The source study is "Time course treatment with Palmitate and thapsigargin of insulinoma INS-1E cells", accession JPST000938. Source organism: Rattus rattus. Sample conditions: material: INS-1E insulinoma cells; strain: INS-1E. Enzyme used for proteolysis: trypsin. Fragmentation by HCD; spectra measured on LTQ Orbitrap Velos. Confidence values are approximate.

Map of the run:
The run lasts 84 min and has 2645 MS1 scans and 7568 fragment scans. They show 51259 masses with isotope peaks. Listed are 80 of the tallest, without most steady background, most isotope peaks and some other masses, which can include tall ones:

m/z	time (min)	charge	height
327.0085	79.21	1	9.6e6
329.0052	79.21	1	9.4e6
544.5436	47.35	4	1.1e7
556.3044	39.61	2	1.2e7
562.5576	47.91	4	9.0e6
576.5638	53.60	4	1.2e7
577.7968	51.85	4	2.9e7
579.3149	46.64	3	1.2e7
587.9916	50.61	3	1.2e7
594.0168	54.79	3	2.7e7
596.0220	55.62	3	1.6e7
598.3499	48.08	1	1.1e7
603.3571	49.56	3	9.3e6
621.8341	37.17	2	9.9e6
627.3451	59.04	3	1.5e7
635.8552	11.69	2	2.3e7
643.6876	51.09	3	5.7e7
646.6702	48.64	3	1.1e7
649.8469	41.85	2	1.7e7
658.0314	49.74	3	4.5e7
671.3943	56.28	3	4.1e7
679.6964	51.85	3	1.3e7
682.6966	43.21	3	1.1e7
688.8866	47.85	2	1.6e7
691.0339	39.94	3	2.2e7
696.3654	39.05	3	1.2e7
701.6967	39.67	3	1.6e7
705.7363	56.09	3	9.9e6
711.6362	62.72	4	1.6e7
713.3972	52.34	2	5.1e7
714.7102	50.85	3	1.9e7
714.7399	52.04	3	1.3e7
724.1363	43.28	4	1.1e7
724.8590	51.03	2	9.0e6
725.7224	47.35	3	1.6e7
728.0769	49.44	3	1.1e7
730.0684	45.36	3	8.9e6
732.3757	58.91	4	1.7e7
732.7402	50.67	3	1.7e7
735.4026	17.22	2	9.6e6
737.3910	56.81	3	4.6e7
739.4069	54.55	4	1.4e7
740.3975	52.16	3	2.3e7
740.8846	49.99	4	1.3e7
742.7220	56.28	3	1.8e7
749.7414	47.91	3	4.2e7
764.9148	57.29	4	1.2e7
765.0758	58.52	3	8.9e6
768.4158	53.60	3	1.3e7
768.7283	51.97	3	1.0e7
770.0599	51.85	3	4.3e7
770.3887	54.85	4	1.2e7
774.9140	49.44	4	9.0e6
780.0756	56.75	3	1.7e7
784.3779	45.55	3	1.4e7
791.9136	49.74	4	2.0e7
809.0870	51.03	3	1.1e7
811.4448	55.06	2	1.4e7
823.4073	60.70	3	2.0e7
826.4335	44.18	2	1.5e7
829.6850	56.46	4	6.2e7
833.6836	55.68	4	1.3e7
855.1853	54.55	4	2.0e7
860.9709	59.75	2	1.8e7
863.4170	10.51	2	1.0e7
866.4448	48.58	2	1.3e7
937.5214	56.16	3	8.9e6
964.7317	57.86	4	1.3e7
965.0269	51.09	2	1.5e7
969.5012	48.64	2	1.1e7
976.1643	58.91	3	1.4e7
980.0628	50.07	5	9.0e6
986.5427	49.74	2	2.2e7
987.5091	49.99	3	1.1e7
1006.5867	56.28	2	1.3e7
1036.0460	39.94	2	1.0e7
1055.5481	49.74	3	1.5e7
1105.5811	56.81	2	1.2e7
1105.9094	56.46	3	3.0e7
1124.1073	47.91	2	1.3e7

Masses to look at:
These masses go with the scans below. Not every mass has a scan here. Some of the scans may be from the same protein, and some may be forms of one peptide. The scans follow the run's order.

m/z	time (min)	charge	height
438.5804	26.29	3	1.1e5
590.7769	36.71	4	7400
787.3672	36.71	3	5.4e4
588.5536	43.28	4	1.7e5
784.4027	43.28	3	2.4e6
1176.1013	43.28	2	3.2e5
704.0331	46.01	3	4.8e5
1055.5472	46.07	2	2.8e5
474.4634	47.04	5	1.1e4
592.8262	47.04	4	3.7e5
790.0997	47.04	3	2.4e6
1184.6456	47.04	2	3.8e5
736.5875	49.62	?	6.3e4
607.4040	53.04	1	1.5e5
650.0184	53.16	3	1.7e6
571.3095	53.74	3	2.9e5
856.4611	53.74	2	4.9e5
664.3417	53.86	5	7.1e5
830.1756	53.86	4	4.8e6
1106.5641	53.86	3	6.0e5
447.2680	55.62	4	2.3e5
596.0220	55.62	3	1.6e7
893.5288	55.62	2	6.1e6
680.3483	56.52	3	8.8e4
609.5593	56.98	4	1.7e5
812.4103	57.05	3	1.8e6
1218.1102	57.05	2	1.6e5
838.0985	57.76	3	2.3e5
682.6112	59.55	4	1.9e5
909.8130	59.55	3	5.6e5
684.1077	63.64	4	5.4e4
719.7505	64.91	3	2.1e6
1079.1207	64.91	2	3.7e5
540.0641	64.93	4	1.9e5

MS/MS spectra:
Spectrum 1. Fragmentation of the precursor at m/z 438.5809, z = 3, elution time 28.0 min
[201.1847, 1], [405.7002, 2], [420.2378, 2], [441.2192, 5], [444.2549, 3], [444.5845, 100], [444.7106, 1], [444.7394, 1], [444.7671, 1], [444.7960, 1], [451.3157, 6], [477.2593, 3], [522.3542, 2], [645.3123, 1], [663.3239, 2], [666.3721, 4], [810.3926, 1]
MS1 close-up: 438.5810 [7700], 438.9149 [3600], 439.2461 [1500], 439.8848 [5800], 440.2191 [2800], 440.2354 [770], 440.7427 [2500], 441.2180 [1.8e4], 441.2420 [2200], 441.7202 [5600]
What it could be: no reliable match

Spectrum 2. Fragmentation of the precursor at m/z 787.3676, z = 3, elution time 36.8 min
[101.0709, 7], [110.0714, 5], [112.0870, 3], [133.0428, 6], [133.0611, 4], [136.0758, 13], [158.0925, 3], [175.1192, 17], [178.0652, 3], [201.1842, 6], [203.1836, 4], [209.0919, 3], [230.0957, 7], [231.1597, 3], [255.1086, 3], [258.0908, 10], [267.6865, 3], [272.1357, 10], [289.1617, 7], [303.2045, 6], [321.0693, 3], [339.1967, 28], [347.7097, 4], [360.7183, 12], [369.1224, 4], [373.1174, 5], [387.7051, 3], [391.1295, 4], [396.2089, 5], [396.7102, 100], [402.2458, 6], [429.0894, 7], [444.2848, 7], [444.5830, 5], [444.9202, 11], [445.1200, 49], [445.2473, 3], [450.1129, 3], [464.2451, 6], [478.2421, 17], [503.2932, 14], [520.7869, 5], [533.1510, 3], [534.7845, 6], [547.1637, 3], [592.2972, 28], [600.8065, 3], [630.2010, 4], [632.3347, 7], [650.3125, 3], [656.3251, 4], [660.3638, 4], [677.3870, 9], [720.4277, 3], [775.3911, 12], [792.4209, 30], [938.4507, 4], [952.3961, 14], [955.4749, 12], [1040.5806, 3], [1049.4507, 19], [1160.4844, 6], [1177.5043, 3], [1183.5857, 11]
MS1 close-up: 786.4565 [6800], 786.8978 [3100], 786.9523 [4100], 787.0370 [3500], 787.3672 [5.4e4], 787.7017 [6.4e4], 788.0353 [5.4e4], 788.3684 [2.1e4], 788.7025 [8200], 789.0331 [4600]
What it could be:
  [iTRAQ8plex]-RTDDYLDQPC[Carbamidomethyl]C[Carbamidomethyl]ETINR: 99%
Protein: Rab GDP dissociation inhibitor beta (Gdi2, P50399, Rattus norvegicus)
Ion assignments:
101.0709	imm. Q
112.0870	imm. R-NH3
133.0428	imm. C(cam)
136.0758	imm. Y
158.0925	y1-NH3
175.1192	y1
230.0957	internal-PC[Carbamidomethyl]-CO
231.1597	b1++
258.0908	internal-PC[Carbamidomethyl]
272.1357	y2-NH3
289.1617	y2
321.0693	internal-C[Carbamidomethyl]C[Carbamidomethyl]
339.1967	b3++
373.1174	internal-C[Carbamidomethyl]ET-H2O
387.7051	b4-H2O++
391.1295	internal-C[Carbamidomethyl]ET
396.7102	b4++
402.2458	y3
450.1129	internal-C[Carbamidomethyl]C[Carbamidomethyl]E
478.2421	b5++
503.2932	y4
534.7845	b6++
547.1637	internal-PC[Carbamidomethyl]C[Carbamidomethyl]E
592.2972	b7++
632.3347	y5
656.3251	b8++
660.3638	b3-NH3
677.3870	b3
775.3911	b4-NH3
792.4209	b4
938.4507	b5-NH3
952.3961	y7
955.4749	b5
1049.4507	y8
1160.4844	y9-NH3
1177.5043	y9
1183.5857	b7

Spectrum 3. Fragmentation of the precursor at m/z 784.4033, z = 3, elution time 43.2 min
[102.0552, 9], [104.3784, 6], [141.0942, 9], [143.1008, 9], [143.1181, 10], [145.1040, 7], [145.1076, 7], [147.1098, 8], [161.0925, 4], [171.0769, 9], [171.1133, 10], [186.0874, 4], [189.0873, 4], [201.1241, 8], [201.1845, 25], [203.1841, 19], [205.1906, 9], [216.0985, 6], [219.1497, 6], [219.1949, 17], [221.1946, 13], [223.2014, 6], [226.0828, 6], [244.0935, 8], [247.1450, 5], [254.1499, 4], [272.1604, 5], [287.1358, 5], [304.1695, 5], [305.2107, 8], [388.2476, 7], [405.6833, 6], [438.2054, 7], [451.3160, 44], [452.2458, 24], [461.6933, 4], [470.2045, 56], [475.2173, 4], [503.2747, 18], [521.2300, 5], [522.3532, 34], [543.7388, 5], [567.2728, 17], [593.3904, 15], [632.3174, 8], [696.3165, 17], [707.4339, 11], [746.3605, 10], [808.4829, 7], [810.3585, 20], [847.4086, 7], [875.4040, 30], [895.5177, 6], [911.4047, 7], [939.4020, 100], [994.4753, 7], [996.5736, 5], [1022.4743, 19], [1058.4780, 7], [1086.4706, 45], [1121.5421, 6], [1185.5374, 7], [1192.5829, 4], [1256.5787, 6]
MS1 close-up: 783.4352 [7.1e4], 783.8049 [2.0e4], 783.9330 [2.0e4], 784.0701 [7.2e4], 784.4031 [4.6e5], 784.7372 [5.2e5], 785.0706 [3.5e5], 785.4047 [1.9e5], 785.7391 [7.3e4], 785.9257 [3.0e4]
What it could be:
  [iTRAQ8plex]-M[Oxidation]DENEFVAVTSTNAAK[iTRAQ8plex]: 99%
Protein: Dihydropyrimidinase-related protein 4 (Dpysl4, Q62951, Rattus norvegicus)
Ion assignments:
102.0552	imm. E
143.1181	internal-VA-CO
161.0925	internal-TS-CO
171.0769	internal-TS-H2O
171.1133	internal-VA
186.0874	internal-NA
189.0873	internal-TS
201.1241	internal-VT
216.0985	internal-TN
219.1497	internal-FV-CO
226.0828	internal-EN-H2O
244.0935	internal-EN
247.1450	internal-FV
254.1499	internal-AVT-H2O
272.1604	internal-AVT
287.1358	internal-TNA
305.2107	whole tag
451.3160	y1
452.2458	b1
503.2747	b2-CH4SO
522.3532	y2
567.2728	b2
593.3904	y3
632.3174	b3-CH4SO
696.3165	b3
707.4339	y4
746.3605	b4-CH4SO
808.4829	y5
810.3585	b4
875.4040	b5-CH4SO
895.5177	y6
911.4047	a5
939.4020	b5
1022.4743	b6-CH4SO
1058.4780	a6
1086.4706	b6
1121.5421	b7-CH4SO
1185.5374	b7
1192.5829	b8-CH4SO
1256.5787	b8

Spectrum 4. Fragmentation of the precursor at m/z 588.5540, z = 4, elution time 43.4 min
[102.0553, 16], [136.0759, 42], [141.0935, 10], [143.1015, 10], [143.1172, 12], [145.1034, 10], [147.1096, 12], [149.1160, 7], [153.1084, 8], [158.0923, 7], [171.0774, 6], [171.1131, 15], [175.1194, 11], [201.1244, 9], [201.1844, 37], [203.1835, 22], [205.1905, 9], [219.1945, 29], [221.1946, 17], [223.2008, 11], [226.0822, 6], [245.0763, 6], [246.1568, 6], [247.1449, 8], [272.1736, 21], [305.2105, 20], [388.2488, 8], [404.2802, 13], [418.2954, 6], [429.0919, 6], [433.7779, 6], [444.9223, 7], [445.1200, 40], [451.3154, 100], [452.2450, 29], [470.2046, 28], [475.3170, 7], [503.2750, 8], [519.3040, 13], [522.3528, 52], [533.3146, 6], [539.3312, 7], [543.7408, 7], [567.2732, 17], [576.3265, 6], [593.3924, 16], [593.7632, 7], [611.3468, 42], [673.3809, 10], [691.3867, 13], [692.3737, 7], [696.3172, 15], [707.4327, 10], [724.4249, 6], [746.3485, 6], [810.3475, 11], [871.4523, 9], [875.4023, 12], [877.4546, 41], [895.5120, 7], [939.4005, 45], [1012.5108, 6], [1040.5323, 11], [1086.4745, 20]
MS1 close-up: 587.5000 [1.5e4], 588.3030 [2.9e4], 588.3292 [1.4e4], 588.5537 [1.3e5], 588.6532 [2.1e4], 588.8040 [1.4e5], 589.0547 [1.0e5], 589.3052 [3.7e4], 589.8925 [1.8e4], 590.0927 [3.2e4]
The same neutral mass as scan 3, at another charge and at about the same time. Shared peaks include that scan's b4, b5, b6, y1, y2, y3, y4 and y6.
What it could be:
  [iTRAQ8plex]-M[Oxidation]DENEFVAVTSTNAAK[iTRAQ8plex]: 99%
Protein: Dihydropyrimidinase-related protein 4 (Dpysl4, Q62951, Rattus norvegicus)
Ion assignments:
102.0553	imm. E
305.2105	whole tag
451.3154	y1
452.2450	b1
503.2750	b2-CH4SO
522.3528	y2
567.2732	b2
593.3924	y3
696.3172	b3
707.4327	y4
810.3475	b4
875.4023	b5-CH4SO
895.5120	y6
939.4005	b5
1086.4745	b6

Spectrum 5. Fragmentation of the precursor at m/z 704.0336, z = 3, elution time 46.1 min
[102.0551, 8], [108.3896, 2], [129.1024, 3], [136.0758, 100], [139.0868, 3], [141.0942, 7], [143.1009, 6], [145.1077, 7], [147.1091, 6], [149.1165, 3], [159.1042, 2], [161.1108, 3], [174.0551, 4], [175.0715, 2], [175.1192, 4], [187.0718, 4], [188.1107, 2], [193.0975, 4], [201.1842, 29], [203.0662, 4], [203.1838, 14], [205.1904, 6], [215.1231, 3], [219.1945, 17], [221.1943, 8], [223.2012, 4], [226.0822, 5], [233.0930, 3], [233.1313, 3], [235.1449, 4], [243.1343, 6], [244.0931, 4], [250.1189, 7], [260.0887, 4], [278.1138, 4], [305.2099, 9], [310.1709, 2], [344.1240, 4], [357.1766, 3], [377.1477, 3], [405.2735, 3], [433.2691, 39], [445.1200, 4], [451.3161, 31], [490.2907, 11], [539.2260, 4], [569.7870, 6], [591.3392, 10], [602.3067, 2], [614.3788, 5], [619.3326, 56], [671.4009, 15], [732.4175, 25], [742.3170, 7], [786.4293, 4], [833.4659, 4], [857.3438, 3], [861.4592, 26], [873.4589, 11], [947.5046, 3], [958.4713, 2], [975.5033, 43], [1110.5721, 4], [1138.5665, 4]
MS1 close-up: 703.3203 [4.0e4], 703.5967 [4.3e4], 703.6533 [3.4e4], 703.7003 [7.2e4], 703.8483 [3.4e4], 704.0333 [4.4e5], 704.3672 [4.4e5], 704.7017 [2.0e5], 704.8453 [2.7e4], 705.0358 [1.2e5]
What it could be:
  [iTRAQ8plex]-QGELENYVSDGYK[iTRAQ8plex]: 99%
Protein: BAR/IMD domain-containing adapter protein 2 (Baiap2, Q6GMN2, Rattus norvegicus)
Ion assignments:
102.0551	imm. E
136.0758	imm. Y
175.0715	internal-SD-CO
187.0718	internal-GE
203.0662	internal-SD
226.0822	internal-EN-H2O
243.1343	internal-EL
244.0931	internal-EN
250.1189	internal-NY-CO
260.0887	internal-SDG
278.1138	internal-NY
305.2099	whole tag
357.1766	internal-LEN
405.2735	a1
433.2691	b1
451.3161	y1
490.2907	b2
591.3392	a3
602.3067	b3-NH3
614.3788	y2
619.3326	b3
671.4009	y3
732.4175	b4
786.4293	y4
833.4659	a5
861.4592	b5
873.4589	y5
947.5046	a6
958.4713	b6-NH3
975.5033	b6
1110.5721	a7
1138.5665	b7

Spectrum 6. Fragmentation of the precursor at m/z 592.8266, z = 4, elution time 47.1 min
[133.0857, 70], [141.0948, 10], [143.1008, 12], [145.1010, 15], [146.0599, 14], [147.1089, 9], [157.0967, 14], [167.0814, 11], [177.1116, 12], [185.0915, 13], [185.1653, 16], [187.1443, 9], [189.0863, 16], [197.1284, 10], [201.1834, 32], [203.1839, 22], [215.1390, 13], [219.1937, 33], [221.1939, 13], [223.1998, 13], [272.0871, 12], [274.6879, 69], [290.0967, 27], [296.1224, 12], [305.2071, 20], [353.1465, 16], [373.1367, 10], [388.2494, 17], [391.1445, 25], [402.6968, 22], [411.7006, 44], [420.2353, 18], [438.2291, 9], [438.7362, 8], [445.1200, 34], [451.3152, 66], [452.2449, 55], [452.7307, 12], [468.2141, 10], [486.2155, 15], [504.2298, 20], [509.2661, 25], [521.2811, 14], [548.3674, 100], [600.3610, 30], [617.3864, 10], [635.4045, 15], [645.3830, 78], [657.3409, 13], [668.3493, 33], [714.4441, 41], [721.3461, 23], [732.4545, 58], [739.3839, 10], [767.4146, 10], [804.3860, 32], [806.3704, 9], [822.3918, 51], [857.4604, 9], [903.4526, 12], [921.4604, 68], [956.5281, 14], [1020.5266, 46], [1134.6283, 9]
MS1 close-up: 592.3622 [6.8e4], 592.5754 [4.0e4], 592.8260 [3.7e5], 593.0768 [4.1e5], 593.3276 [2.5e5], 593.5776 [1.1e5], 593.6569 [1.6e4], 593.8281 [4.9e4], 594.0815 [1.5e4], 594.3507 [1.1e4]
What it could be:
  [iTRAQ8plex]-M[Oxidation]GPDTVVITSSDLPSPK[iTRAQ8plex]: 99%
Protein: Pyridoxal kinase (Pdxk, O35331, Rattus norvegicus)
Ion assignments:
157.0967	internal-PS-CO
167.0814	internal-PS-H2O
185.0915	internal-PS
187.1443	internal-IT-CO
189.0863	internal-TS
197.1284	internal-IT-H2O
215.1390	internal-IT
272.0871	internal-SSD-H2O
274.6879	y2++
290.0967	internal-SSD
305.2071	whole tag
391.1445	internal-TSSD
451.3152	y1
452.2449	b1
509.2661	b2
548.3674	y2
617.3864	y3-H2O
635.4045	y3
657.3409	b4-CH4SO
714.4441	y4-H2O
721.3461	b4
732.4545	y4
804.3860	b5-H2O
822.3918	b5
857.4604	b6-CH4SO
903.4526	b6-H2O
921.4604	b6
956.5281	b7-CH4SO
1020.5266	b7
1134.6283	y8

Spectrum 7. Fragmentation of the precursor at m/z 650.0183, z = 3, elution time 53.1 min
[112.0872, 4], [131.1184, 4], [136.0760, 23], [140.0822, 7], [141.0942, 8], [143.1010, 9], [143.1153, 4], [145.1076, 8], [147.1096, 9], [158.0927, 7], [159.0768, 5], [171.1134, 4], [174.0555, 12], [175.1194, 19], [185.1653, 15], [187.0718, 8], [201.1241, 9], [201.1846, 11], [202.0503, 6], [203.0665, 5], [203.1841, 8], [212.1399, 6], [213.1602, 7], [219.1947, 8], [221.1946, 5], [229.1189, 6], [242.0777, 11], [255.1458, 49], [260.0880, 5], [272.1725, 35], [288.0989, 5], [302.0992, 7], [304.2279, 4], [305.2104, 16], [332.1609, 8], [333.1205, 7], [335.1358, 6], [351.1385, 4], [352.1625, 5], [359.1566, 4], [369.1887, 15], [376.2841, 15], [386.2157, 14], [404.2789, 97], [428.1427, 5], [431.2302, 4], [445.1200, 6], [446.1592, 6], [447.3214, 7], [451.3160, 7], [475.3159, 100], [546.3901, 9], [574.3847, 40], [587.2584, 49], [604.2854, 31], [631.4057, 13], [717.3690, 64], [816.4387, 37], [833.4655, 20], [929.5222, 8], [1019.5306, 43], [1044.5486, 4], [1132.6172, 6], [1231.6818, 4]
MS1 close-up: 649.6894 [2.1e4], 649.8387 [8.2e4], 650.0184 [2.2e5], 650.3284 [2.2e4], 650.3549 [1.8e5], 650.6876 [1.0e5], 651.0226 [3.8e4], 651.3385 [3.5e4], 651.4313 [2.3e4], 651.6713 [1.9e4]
What it could be:
  [iTRAQ8plex]-VAVGSDADLVIW[Dioxidation]NPR: 90%
Protein: Dihydropyrimidinase-related protein 4 (Dpysl4, Q62951, Rattus norvegicus)
Ion assignments:
112.0872	imm. R-NH3
143.1153	internal-AV-CO
158.0927	y1-NH3
159.0768	internal-DA-CO
171.1134	internal-AV
175.1194	y1
185.1653	internal-LV-CO
187.0718	internal-DA
201.1241	internal-DL-CO
203.0665	internal-SD
213.1602	internal-LV
229.1189	internal-DL
242.0777	internal-GSD-H2O
255.1458	y2-NH3
260.0880	internal-GSD
272.1725	y2
302.0992	internal-DAD
305.2104	whole tag
332.1609	internal-IW[Dioxidation]
333.1205	internal-W[Dioxidation]N
359.1566	internal-VGSD
369.1887	y3-NH3
376.2841	a1
386.2157	y3
404.2789	b1
431.2302	internal-VIW[Dioxidation]
447.3214	a2
475.3159	b2
546.3901	a3
574.3847	b3
587.2584	y4-NH3
604.2854	y4
631.4057	b4
717.3690	y5
816.4387	y6
833.4655	b6
929.5222	y7
1019.5306	b8
1044.5486	y8
1132.6172	b9
1231.6818	b10

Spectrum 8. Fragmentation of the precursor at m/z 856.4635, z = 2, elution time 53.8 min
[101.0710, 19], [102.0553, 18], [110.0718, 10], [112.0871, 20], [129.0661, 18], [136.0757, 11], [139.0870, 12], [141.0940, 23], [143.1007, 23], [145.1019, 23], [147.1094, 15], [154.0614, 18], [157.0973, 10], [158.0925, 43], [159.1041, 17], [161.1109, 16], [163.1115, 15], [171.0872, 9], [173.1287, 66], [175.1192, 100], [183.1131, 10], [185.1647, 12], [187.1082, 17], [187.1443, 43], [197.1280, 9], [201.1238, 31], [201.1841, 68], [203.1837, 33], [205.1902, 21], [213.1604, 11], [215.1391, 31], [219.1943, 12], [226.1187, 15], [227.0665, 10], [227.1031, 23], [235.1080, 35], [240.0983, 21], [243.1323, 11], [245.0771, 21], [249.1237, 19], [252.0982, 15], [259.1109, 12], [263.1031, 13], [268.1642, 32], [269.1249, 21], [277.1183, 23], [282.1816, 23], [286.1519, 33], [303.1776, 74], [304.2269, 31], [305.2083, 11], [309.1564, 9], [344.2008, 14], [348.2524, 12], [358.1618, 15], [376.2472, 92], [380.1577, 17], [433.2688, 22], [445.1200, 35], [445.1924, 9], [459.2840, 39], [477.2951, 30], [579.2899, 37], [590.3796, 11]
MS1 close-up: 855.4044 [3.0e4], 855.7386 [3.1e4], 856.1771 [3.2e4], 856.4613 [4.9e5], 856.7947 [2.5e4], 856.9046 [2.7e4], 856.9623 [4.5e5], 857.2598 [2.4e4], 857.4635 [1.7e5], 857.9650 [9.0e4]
What it could be:
  [iTRAQ8plex]-ATIVSLEDFEQR: 99%
Protein: Nuclear distribution protein nudE-like 1 (Ndel1, Q78PB6, Rattus norvegicus)
Ion assignments:
101.0710	imm. Q
102.0553	imm. E
112.0871	imm. R-NH3
158.0925	y1-NH3
175.1192	y1
286.1519	y2-NH3
303.1776	y2
305.2083	whole tag
348.2524	a1
358.1618	internal-LED
376.2472	b1
445.1924	internal-SLED
459.2840	b2-H2O
477.2951	b2
579.2899	y4
590.3796	b3

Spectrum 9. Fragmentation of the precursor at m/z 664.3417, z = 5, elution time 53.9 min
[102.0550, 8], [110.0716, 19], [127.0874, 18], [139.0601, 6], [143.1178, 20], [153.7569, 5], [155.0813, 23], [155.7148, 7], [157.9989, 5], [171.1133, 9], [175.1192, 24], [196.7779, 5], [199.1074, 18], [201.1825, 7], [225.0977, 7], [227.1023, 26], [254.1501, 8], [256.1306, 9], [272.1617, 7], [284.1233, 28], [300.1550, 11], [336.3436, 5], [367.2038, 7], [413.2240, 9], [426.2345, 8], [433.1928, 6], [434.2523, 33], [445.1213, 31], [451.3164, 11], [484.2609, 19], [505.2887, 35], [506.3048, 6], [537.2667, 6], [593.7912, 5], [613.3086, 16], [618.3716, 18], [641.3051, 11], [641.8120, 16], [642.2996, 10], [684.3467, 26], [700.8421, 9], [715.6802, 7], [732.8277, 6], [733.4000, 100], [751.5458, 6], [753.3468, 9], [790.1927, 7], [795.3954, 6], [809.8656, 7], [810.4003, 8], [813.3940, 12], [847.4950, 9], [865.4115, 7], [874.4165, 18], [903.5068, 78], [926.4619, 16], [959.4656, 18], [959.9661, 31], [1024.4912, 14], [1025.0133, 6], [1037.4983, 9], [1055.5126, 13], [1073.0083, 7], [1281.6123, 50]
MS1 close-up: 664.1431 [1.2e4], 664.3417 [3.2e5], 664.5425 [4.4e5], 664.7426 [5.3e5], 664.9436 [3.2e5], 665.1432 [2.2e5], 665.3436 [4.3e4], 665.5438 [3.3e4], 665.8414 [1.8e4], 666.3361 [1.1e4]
What it could be:
  [iTRAQ8plex]-EALDLGITGPEGIEISHPEELEAEATHR: 99%
Protein: Dihydropyrimidinase-related protein 5 (Dpysl5, Q9JHU0, Rattus norvegicus)
Ion assignments:
102.0550	imm. E
110.0716	imm. H
127.0874	internal-GP-CO
143.1178	internal-LG-CO
155.0813	internal-GP
171.1133	internal-LG
175.1192	y1
199.1074	internal-PE-CO
225.0977	internal-SH
227.1023	internal-PE
254.1501	internal-GIT-H2O
256.1306	internal-TGP
272.1617	internal-GIT
284.1233	internal-GPE
300.1550	internal-ALD
413.2240	y3
434.2523	b1
484.2609	y4
505.2887	b2
613.3086	y5
618.3716	b3
641.3051	y11++
641.8120	y11++ M+1
684.3467	y6
700.8421	y12-H2O++
733.4000	b4
753.3468	y13++
813.3940	y7
865.4115	y15-H2O++
874.4165	y15++
903.5068	b6
926.4619	y8
959.4656	y17++
959.9661	y17++ M+1
1037.4983	y9-H2O
1055.5126	y9
1281.6123	y11

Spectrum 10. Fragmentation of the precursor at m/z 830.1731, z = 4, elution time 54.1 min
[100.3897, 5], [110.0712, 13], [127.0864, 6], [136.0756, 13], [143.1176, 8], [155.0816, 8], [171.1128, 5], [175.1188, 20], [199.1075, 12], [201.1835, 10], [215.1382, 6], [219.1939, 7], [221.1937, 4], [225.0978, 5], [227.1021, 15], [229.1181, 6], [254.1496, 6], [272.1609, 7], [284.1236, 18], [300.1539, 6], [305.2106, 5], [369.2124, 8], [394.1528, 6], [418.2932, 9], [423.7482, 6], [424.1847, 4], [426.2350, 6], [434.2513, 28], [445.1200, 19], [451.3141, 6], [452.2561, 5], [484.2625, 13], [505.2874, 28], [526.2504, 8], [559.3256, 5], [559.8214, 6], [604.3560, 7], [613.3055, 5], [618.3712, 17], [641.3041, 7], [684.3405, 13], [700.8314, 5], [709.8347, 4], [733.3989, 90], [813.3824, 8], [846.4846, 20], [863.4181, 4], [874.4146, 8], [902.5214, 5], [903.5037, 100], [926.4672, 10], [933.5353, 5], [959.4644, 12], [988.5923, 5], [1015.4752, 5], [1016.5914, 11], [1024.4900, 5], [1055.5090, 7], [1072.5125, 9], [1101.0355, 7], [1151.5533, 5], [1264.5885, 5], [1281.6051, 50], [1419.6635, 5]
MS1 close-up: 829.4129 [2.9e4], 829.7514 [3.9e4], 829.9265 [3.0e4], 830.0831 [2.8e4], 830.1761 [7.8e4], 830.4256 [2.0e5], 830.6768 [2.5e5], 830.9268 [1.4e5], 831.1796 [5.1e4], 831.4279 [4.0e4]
The same neutral mass as scan 9, in a different charge state and at about the same time. The peaks in common include scan 9's y6, y7, y8, y9, y11, y11++, y15++ and y17++.
What it could be:
  [iTRAQ8plex]-EALDLGITGPEGIEISHPEELEAEATHR: 99%
Protein: Dihydropyrimidinase-related protein 5 (Dpysl5, Q9JHU0, Rattus norvegicus)
Ion assignments:
110.0712	imm. H
127.0864	internal-GP-CO
143.1176	internal-LG-CO
155.0816	internal-GP
171.1128	internal-LG
175.1188	y1
199.1075	internal-PE-CO
215.1382	internal-IT
225.0978	internal-SH
227.1021	internal-PE
229.1181	internal-LD
254.1496	internal-GIT-H2O
272.1609	internal-GIT
284.1236	internal-GPE
300.1539	internal-ALD
305.2106	whole tag
369.2124	internal-ITGP
434.2513	b1
484.2625	y4
505.2874	b2
526.2504	internal-PEGIE
613.3055	y5
618.3712	b3
641.3041	y11++
684.3405	y6
700.8314	y12-H2O++
709.8347	y12++
733.3989	b4
813.3824	y7
846.4846	b5
874.4146	y15++
903.5037	b6
926.4672	y8
959.4644	y17++
988.5923	a7
1015.4752	y18-NH3++
1016.5914	b7
1055.5090	y9
1072.5125	y19++
1101.0355	y20++
1151.5533	y21++
1264.5885	y11-NH3
1281.6051	y11

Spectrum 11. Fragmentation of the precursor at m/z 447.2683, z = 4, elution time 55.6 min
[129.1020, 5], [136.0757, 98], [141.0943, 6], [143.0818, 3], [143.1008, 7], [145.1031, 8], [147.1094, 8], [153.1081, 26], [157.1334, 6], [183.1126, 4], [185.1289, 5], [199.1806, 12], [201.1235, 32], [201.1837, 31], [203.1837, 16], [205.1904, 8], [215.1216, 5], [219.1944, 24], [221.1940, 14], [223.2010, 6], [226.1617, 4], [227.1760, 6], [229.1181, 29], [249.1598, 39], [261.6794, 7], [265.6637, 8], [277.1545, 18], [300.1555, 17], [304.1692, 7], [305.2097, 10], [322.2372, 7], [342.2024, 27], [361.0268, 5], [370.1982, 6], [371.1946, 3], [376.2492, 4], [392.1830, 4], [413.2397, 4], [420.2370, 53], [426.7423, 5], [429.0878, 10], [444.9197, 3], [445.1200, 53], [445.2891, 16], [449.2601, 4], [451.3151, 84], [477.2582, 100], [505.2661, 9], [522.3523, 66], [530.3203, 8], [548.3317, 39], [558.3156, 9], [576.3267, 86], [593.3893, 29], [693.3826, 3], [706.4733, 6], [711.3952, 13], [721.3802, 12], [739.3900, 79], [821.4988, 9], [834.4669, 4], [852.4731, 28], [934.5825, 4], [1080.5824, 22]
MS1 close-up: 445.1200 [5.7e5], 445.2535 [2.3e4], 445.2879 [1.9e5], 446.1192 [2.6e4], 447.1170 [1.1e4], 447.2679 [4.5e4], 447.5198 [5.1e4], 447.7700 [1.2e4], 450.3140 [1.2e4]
What it could be:
  [iTRAQ8plex]-DGVYILDLAAK[iTRAQ8plex]: 99%
Protein: ATP-citrate synthase (Acly, P16638, Rattus norvegicus)
Ion assignments:
136.0757	imm. Y
143.0818	internal-AA
157.1334	internal-LA-CO
185.1289	internal-LA
199.1806	internal-IL-CO
201.1235	internal-LD-CO
226.1617	y1++
227.1760	internal-IL
229.1181	internal-LD
249.1598	internal-YI-CO
261.6794	y2++
277.1545	internal-YI
300.1555	internal-DLA
305.2097	whole tag
342.2024	internal-ILD
371.1946	internal-DLAA
413.2397	internal-LDLA
420.2370	b1
449.2601	a2
451.3151	y1
477.2582	b2
505.2661	internal-YILD
522.3523	y2
548.3317	a3
558.3156	b3-H2O
576.3267	b3
593.3893	y3
706.4733	y4
711.3952	a4
721.3802	b4-H2O
739.3900	b4
821.4988	y5
834.4669	b5-H2O
852.4731	b5
934.5825	y6
1080.5824	b7

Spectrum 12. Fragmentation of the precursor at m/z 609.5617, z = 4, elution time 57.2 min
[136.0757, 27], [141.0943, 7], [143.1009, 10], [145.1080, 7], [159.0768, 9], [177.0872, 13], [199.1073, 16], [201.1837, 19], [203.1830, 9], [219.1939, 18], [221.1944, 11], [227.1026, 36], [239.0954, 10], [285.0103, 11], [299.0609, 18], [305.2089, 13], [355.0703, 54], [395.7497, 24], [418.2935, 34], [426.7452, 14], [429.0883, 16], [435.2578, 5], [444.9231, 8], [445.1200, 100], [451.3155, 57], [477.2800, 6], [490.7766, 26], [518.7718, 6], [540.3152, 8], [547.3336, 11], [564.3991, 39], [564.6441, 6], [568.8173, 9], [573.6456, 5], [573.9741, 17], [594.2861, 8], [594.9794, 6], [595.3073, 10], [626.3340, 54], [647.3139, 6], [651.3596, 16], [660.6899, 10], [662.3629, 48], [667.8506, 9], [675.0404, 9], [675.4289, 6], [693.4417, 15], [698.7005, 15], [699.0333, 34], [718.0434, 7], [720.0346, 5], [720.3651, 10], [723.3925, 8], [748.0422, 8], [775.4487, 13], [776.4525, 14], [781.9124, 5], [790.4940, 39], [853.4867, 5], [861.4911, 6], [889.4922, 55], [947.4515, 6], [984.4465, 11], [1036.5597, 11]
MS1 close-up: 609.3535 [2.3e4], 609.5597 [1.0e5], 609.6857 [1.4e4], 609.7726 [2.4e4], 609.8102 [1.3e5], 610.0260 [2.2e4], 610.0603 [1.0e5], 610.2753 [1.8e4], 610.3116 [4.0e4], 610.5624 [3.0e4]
What it could be:
  [iTRAQ8plex]-YRVEQVGDM[Oxidation]IDRLFDTSA: 99%
Protein: Exocyst complex component 7 (Exoc7, O54922, Rattus norvegicus)
Ion assignments:
136.0757	imm. Y
159.0768	y2-H2O
177.0872	y2
305.2089	whole tag
426.7452	b4++
490.7766	b5++
540.3152	b6++
568.8173	b7++
594.9794	b12+++
595.3073	b12+++ M+1
626.3340	b8++
720.0346	b15+++
720.3651	b15+++ M+1
984.4465	y17++

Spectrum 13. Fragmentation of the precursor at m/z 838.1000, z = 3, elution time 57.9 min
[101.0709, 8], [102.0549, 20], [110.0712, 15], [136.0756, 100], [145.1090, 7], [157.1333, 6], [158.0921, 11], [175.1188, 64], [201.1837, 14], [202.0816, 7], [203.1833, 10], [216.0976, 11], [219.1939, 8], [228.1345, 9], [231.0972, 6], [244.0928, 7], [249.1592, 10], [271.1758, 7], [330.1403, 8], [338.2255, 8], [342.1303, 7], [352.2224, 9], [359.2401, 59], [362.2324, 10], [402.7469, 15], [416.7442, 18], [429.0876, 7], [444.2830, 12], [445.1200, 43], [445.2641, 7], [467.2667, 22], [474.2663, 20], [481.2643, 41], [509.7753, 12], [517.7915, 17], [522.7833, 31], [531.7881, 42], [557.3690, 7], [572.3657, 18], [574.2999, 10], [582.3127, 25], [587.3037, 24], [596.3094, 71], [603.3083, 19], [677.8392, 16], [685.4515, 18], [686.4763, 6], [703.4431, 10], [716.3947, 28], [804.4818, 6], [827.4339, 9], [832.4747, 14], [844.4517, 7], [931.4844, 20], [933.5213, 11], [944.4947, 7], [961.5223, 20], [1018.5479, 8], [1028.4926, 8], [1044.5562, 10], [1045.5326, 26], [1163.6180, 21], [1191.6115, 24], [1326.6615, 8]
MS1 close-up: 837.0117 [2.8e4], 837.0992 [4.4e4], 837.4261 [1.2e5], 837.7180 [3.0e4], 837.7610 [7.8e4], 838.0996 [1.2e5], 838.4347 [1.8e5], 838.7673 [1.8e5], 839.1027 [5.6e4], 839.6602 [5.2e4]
What it could be:
  [iTRAQ8plex]-RLEEETEYLNSQLEDAIR: 99%
Protein: Bicaudal D homolog 2 (Drosophila) (Bicd2, Q496Z1, Rattus norvegicus)
Ion assignments:
101.0709	imm. Q
102.0549	imm. E
136.0756	imm. Y
158.0921	y1-NH3
175.1188	y1
202.0816	internal-NS
216.0976	internal-SQ
228.1345	internal-LN
231.0972	internal-ET
271.1758	y2-NH3
330.1403	internal-NSQ
352.2224	b3++
359.2401	y3
416.7442	b4++
474.2663	y4
481.2643	b5++
522.7833	b6-H2O++
531.7881	b6++
557.3690	b2-NH3
587.3037	b7-H2O++
596.3094	b7++
603.3083	y5
677.8392	b8++
703.4431	b3
716.3947	y6
804.4818	a4
827.4339	y7-NH3
832.4747	b4
844.4517	y7
931.4844	y8
933.5213	a5
944.4947	b5-NH3
961.5223	b5
1028.4926	y9-NH3
1044.5562	b6-H2O
1045.5326	y9
1163.6180	a7
1191.6115	b7

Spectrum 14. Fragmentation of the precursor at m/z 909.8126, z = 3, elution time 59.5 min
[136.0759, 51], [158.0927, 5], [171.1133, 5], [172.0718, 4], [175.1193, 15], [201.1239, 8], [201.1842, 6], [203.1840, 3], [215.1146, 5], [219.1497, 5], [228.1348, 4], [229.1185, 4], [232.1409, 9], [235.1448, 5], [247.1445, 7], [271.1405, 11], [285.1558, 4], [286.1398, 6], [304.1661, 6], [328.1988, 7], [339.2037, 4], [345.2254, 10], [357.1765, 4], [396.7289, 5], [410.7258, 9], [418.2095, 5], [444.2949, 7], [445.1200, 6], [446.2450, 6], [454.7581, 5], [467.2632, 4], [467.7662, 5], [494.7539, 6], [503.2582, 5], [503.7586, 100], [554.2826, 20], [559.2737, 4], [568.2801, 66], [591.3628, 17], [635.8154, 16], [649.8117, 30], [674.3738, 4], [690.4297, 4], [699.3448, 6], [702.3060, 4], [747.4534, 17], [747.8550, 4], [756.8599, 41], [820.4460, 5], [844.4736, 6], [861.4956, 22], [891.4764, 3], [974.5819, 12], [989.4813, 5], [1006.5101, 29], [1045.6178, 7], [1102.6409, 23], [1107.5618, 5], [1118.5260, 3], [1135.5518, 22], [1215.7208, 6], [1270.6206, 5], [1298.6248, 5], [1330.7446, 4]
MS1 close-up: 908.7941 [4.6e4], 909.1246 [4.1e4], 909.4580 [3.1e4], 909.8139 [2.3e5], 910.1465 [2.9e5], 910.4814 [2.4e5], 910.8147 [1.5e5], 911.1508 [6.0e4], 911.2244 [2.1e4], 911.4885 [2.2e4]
What it could be:
  [iTRAQ8plex]-TREEADEYVDIGALNGVFVLGR: 99%
Protein: ATP-citrate synthase (Acly, P16638, Rattus norvegicus)
Ion assignments:
136.0759	imm. Y
158.0927	y1-NH3
171.1133	internal-IG
172.0718	internal-NG
175.1193	y1
201.1239	internal-DI-CO
215.1146	y2-NH3
219.1497	internal-VF-CO
228.1348	internal-LN
229.1185	internal-DI
232.1409	y2
247.1445	internal-VF
271.1405	internal-NGV
285.1558	internal-LNG
286.1398	internal-DIG
304.1661	internal-GVF
328.1988	y3-NH3
345.2254	y3
357.1765	internal-DIGA
410.7258	b4++
418.2095	internal-NGVF
444.2949	y4
446.2450	b5++
494.7539	b6-H2O++
503.7586	b6++
559.2737	b7-H2O++
568.2801	b7++
591.3628	y5
649.8117	b8++
674.3738	b3-NH3
690.4297	y6
699.3448	b9++
747.4534	y7
747.8550	b10-H2O++
756.8599	b10++
820.4460	b4
844.4736	y8-NH3
861.4956	y8
891.4764	b5
974.5819	y9
989.4813	b6-NH3
1006.5101	b6
1045.6178	y10
1102.6409	y11
1107.5618	a7
1118.5260	b7-NH3
1135.5518	b7
1215.7208	y12
1270.6206	a8
1298.6248	b8
1330.7446	y13

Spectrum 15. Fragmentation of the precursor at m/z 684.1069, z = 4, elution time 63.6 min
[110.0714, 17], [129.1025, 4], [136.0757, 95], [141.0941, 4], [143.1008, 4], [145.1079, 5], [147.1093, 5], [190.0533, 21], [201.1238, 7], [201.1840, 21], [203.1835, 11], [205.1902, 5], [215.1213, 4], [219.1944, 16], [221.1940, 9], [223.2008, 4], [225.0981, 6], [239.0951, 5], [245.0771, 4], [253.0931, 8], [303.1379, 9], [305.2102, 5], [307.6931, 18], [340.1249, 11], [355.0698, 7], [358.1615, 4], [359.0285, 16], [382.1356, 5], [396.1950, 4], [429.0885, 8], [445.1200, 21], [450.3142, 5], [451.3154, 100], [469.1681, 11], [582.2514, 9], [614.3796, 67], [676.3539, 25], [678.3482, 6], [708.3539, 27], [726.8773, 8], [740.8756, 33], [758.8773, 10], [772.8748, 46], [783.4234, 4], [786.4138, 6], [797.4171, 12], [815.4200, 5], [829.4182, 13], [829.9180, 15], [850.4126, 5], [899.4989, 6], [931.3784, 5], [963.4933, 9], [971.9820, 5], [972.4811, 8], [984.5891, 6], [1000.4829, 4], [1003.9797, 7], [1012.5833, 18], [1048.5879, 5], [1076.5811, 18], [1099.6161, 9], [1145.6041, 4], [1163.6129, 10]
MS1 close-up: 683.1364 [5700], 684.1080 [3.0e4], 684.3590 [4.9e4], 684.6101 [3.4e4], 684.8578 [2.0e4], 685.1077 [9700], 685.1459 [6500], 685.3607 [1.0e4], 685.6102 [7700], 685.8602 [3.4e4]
What it could be:
  [Acetyl]-M[Oxidation]IIYRDLISHDELFSDIYK[iTRAQ8plex]: 99%
Protein: Translationally-controlled tumor protein (Tpt1, P63029, Rattus norvegicus)
Ion assignments:
110.0714	imm. H
136.0757	imm. Y
190.0533	b1
201.1238	internal-IS
225.0981	internal-SH
245.0771	internal-DE
253.0931	internal-HD
303.1379	b2
305.2102	whole tag
307.6931	y2++
340.1249	internal-SHD
358.1615	internal-DEL
382.1356	internal-HDE
451.3154	y1
469.1681	internal-SHDE
614.3796	y2
708.3539	b11++
772.8748	b12++
786.4138	b6-CH4SO
829.4182	b13++
829.9180	b13++ M+1
850.4126	b6
899.4989	b7-CH4SO
963.4933	b7
1003.9797	b16++
1012.5833	b8-CH4SO
1048.5879	a8
1076.5811	b8
1099.6161	b9-CH4SO
1145.6041	b9-H2O
1163.6129	b9

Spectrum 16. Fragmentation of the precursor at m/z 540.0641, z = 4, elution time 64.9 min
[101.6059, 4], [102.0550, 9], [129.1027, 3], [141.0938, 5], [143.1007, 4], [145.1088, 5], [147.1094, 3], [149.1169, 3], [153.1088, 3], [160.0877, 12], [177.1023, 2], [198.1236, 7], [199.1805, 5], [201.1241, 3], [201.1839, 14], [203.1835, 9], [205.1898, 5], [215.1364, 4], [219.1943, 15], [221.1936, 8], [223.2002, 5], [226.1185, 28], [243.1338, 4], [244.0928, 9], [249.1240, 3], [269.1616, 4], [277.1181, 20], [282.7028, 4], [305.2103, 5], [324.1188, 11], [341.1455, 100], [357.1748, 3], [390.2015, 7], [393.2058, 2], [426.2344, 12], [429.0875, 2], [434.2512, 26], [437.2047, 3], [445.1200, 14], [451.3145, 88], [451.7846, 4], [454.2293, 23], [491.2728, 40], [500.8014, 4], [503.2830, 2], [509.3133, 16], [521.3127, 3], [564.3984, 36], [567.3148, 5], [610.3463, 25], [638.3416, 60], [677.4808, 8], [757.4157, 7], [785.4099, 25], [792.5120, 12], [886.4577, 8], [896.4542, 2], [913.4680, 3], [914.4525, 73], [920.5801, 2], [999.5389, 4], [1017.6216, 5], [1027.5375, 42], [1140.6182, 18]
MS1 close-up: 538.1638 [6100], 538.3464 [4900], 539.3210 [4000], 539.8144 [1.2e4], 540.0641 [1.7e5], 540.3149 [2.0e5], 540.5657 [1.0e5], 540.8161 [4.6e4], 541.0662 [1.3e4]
What it could be:
  [iTRAQ8plex]-EGFFELIPQDLIK[iTRAQ8plex]: 99%
Protein: E3 ubiquitin-protein ligase NEDD4 (Nedd4, Q62940, Rattus norvegicus)
Ion assignments:
102.0550	imm. E
198.1236	internal-PQ-CO
215.1364	internal-EL-CO
226.1185	internal-PQ
243.1338	internal-EL
244.0928	internal-QD
249.1240	internal-FE-CO
277.1181	internal-FE
282.7028	y2++
305.2103	whole tag
341.1455	internal-PQD
357.1748	internal-QDL
390.2015	internal-FEL
434.2512	b1
451.3145	y1
451.7846	y5-H2O++
454.2293	internal-IPQD
491.2728	b2
500.8014	y6-NH3++
503.2830	internal-FELI
509.3133	y6++
564.3984	y2
567.3148	internal-PQDLI
610.3463	a3
638.3416	b3
677.4808	y3
757.4157	a4
785.4099	b4
792.5120	y4
886.4577	a5
896.4542	b5-H2O
914.4525	b5
920.5801	y5
999.5389	a6
1017.6216	y6
1027.5375	b6
1140.6182	b7

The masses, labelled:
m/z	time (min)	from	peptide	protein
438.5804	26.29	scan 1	unknown	-
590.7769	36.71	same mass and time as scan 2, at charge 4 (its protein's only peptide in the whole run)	[iTRAQ8plex]-RTDDYLDQPC[Carbamidomethyl]C[Carbamidomethyl]ETINR	Gdi2 (rests on one peptide)
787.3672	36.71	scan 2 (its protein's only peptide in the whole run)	[iTRAQ8plex]-RTDDYLDQPC[Carbamidomethyl]C[Carbamidomethyl]ETINR	Gdi2 (rests on one peptide)
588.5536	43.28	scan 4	[iTRAQ8plex]-M[Oxidation]DENEFVAVTSTNAAK[iTRAQ8plex]	Dpysl4
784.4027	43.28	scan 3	[iTRAQ8plex]-M[Oxidation]DENEFVAVTSTNAAK[iTRAQ8plex]	Dpysl4
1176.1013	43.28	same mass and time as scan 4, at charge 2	[iTRAQ8plex]-M[Oxidation]DENEFVAVTSTNAAK[iTRAQ8plex]	Dpysl4
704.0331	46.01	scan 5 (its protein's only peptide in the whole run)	[iTRAQ8plex]-QGELENYVSDGYK[iTRAQ8plex]	Baiap2 (rests on one peptide)
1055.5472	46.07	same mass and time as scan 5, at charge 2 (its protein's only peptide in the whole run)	[iTRAQ8plex]-QGELENYVSDGYK[iTRAQ8plex]	Baiap2 (rests on one peptide)
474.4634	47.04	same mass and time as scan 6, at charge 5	[iTRAQ8plex]-M[Oxidation]GPDTVVITSSDLPSPK[iTRAQ8plex]	Pdxk
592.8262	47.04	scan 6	[iTRAQ8plex]-M[Oxidation]GPDTVVITSSDLPSPK[iTRAQ8plex]	Pdxk
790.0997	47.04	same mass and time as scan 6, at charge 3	[iTRAQ8plex]-M[Oxidation]GPDTVVITSSDLPSPK[iTRAQ8plex]	Pdxk
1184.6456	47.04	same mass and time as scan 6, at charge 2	[iTRAQ8plex]-M[Oxidation]GPDTVVITSSDLPSPK[iTRAQ8plex]	Pdxk
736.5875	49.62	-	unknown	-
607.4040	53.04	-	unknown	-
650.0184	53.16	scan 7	[iTRAQ8plex]-VAVGSDADLVIW[Dioxidation]NPR	Dpysl4
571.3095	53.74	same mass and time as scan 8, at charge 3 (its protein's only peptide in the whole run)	[iTRAQ8plex]-ATIVSLEDFEQR	Ndel1 (rests on one peptide)
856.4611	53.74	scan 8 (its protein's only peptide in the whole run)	[iTRAQ8plex]-ATIVSLEDFEQR	Ndel1 (rests on one peptide)
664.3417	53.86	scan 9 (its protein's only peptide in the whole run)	[iTRAQ8plex]-EALDLGITGPEGIEISHPEELEAEATHR	Dpysl5 (rests on one peptide)
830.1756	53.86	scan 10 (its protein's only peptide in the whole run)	[iTRAQ8plex]-EALDLGITGPEGIEISHPEELEAEATHR	Dpysl5 (rests on one peptide)
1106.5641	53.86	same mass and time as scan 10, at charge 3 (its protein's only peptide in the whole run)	[iTRAQ8plex]-EALDLGITGPEGIEISHPEELEAEATHR	Dpysl5 (rests on one peptide)
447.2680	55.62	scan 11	[iTRAQ8plex]-DGVYILDLAAK[iTRAQ8plex]	Acly
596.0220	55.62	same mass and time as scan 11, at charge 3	[iTRAQ8plex]-DGVYILDLAAK[iTRAQ8plex]	Acly
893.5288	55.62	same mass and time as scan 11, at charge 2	[iTRAQ8plex]-DGVYILDLAAK[iTRAQ8plex]	Acly
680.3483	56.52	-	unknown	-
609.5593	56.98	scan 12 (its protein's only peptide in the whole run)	[iTRAQ8plex]-YRVEQVGDM[Oxidation]IDRLFDTSA	Exoc7 (rests on one peptide)
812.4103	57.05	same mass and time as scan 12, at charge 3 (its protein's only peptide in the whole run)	[iTRAQ8plex]-YRVEQVGDM[Oxidation]IDRLFDTSA	Exoc7 (rests on one peptide)
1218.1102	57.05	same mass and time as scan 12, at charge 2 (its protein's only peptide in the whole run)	[iTRAQ8plex]-YRVEQVGDM[Oxidation]IDRLFDTSA	Exoc7 (rests on one peptide)
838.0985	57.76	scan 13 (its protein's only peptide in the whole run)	[iTRAQ8plex]-RLEEETEYLNSQLEDAIR	Bicd2 (rests on one peptide)
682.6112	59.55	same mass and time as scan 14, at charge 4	[iTRAQ8plex]-TREEADEYVDIGALNGVFVLGR	Acly
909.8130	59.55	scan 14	[iTRAQ8plex]-TREEADEYVDIGALNGVFVLGR	Acly
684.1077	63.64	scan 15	[Acetyl]-M[Oxidation]IIYRDLISHDELFSDIYK[iTRAQ8plex]	Tpt1
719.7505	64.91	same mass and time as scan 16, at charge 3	[iTRAQ8plex]-EGFFELIPQDLIK[iTRAQ8plex]	Nedd4
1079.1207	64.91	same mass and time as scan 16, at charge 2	[iTRAQ8plex]-EGFFELIPQDLIK[iTRAQ8plex]	Nedd4
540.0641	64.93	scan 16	[iTRAQ8plex]-EGFFELIPQDLIK[iTRAQ8plex]	Nedd4

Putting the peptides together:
- Scans 3, 4 and 7: 2 peptides of Dihydropyrimidinase-related protein 4 (Dpysl4, Q62951, Rattus norvegicus). These scans cover residues 367-382 and 393-407 of its 564 residues.
- Scans 11 and 14: 2 peptides of ATP-citrate synthase (Acly, P16638, Rattus norvegicus). These scans cover residues 210-220 and 1043-1064 of its 1100 residues.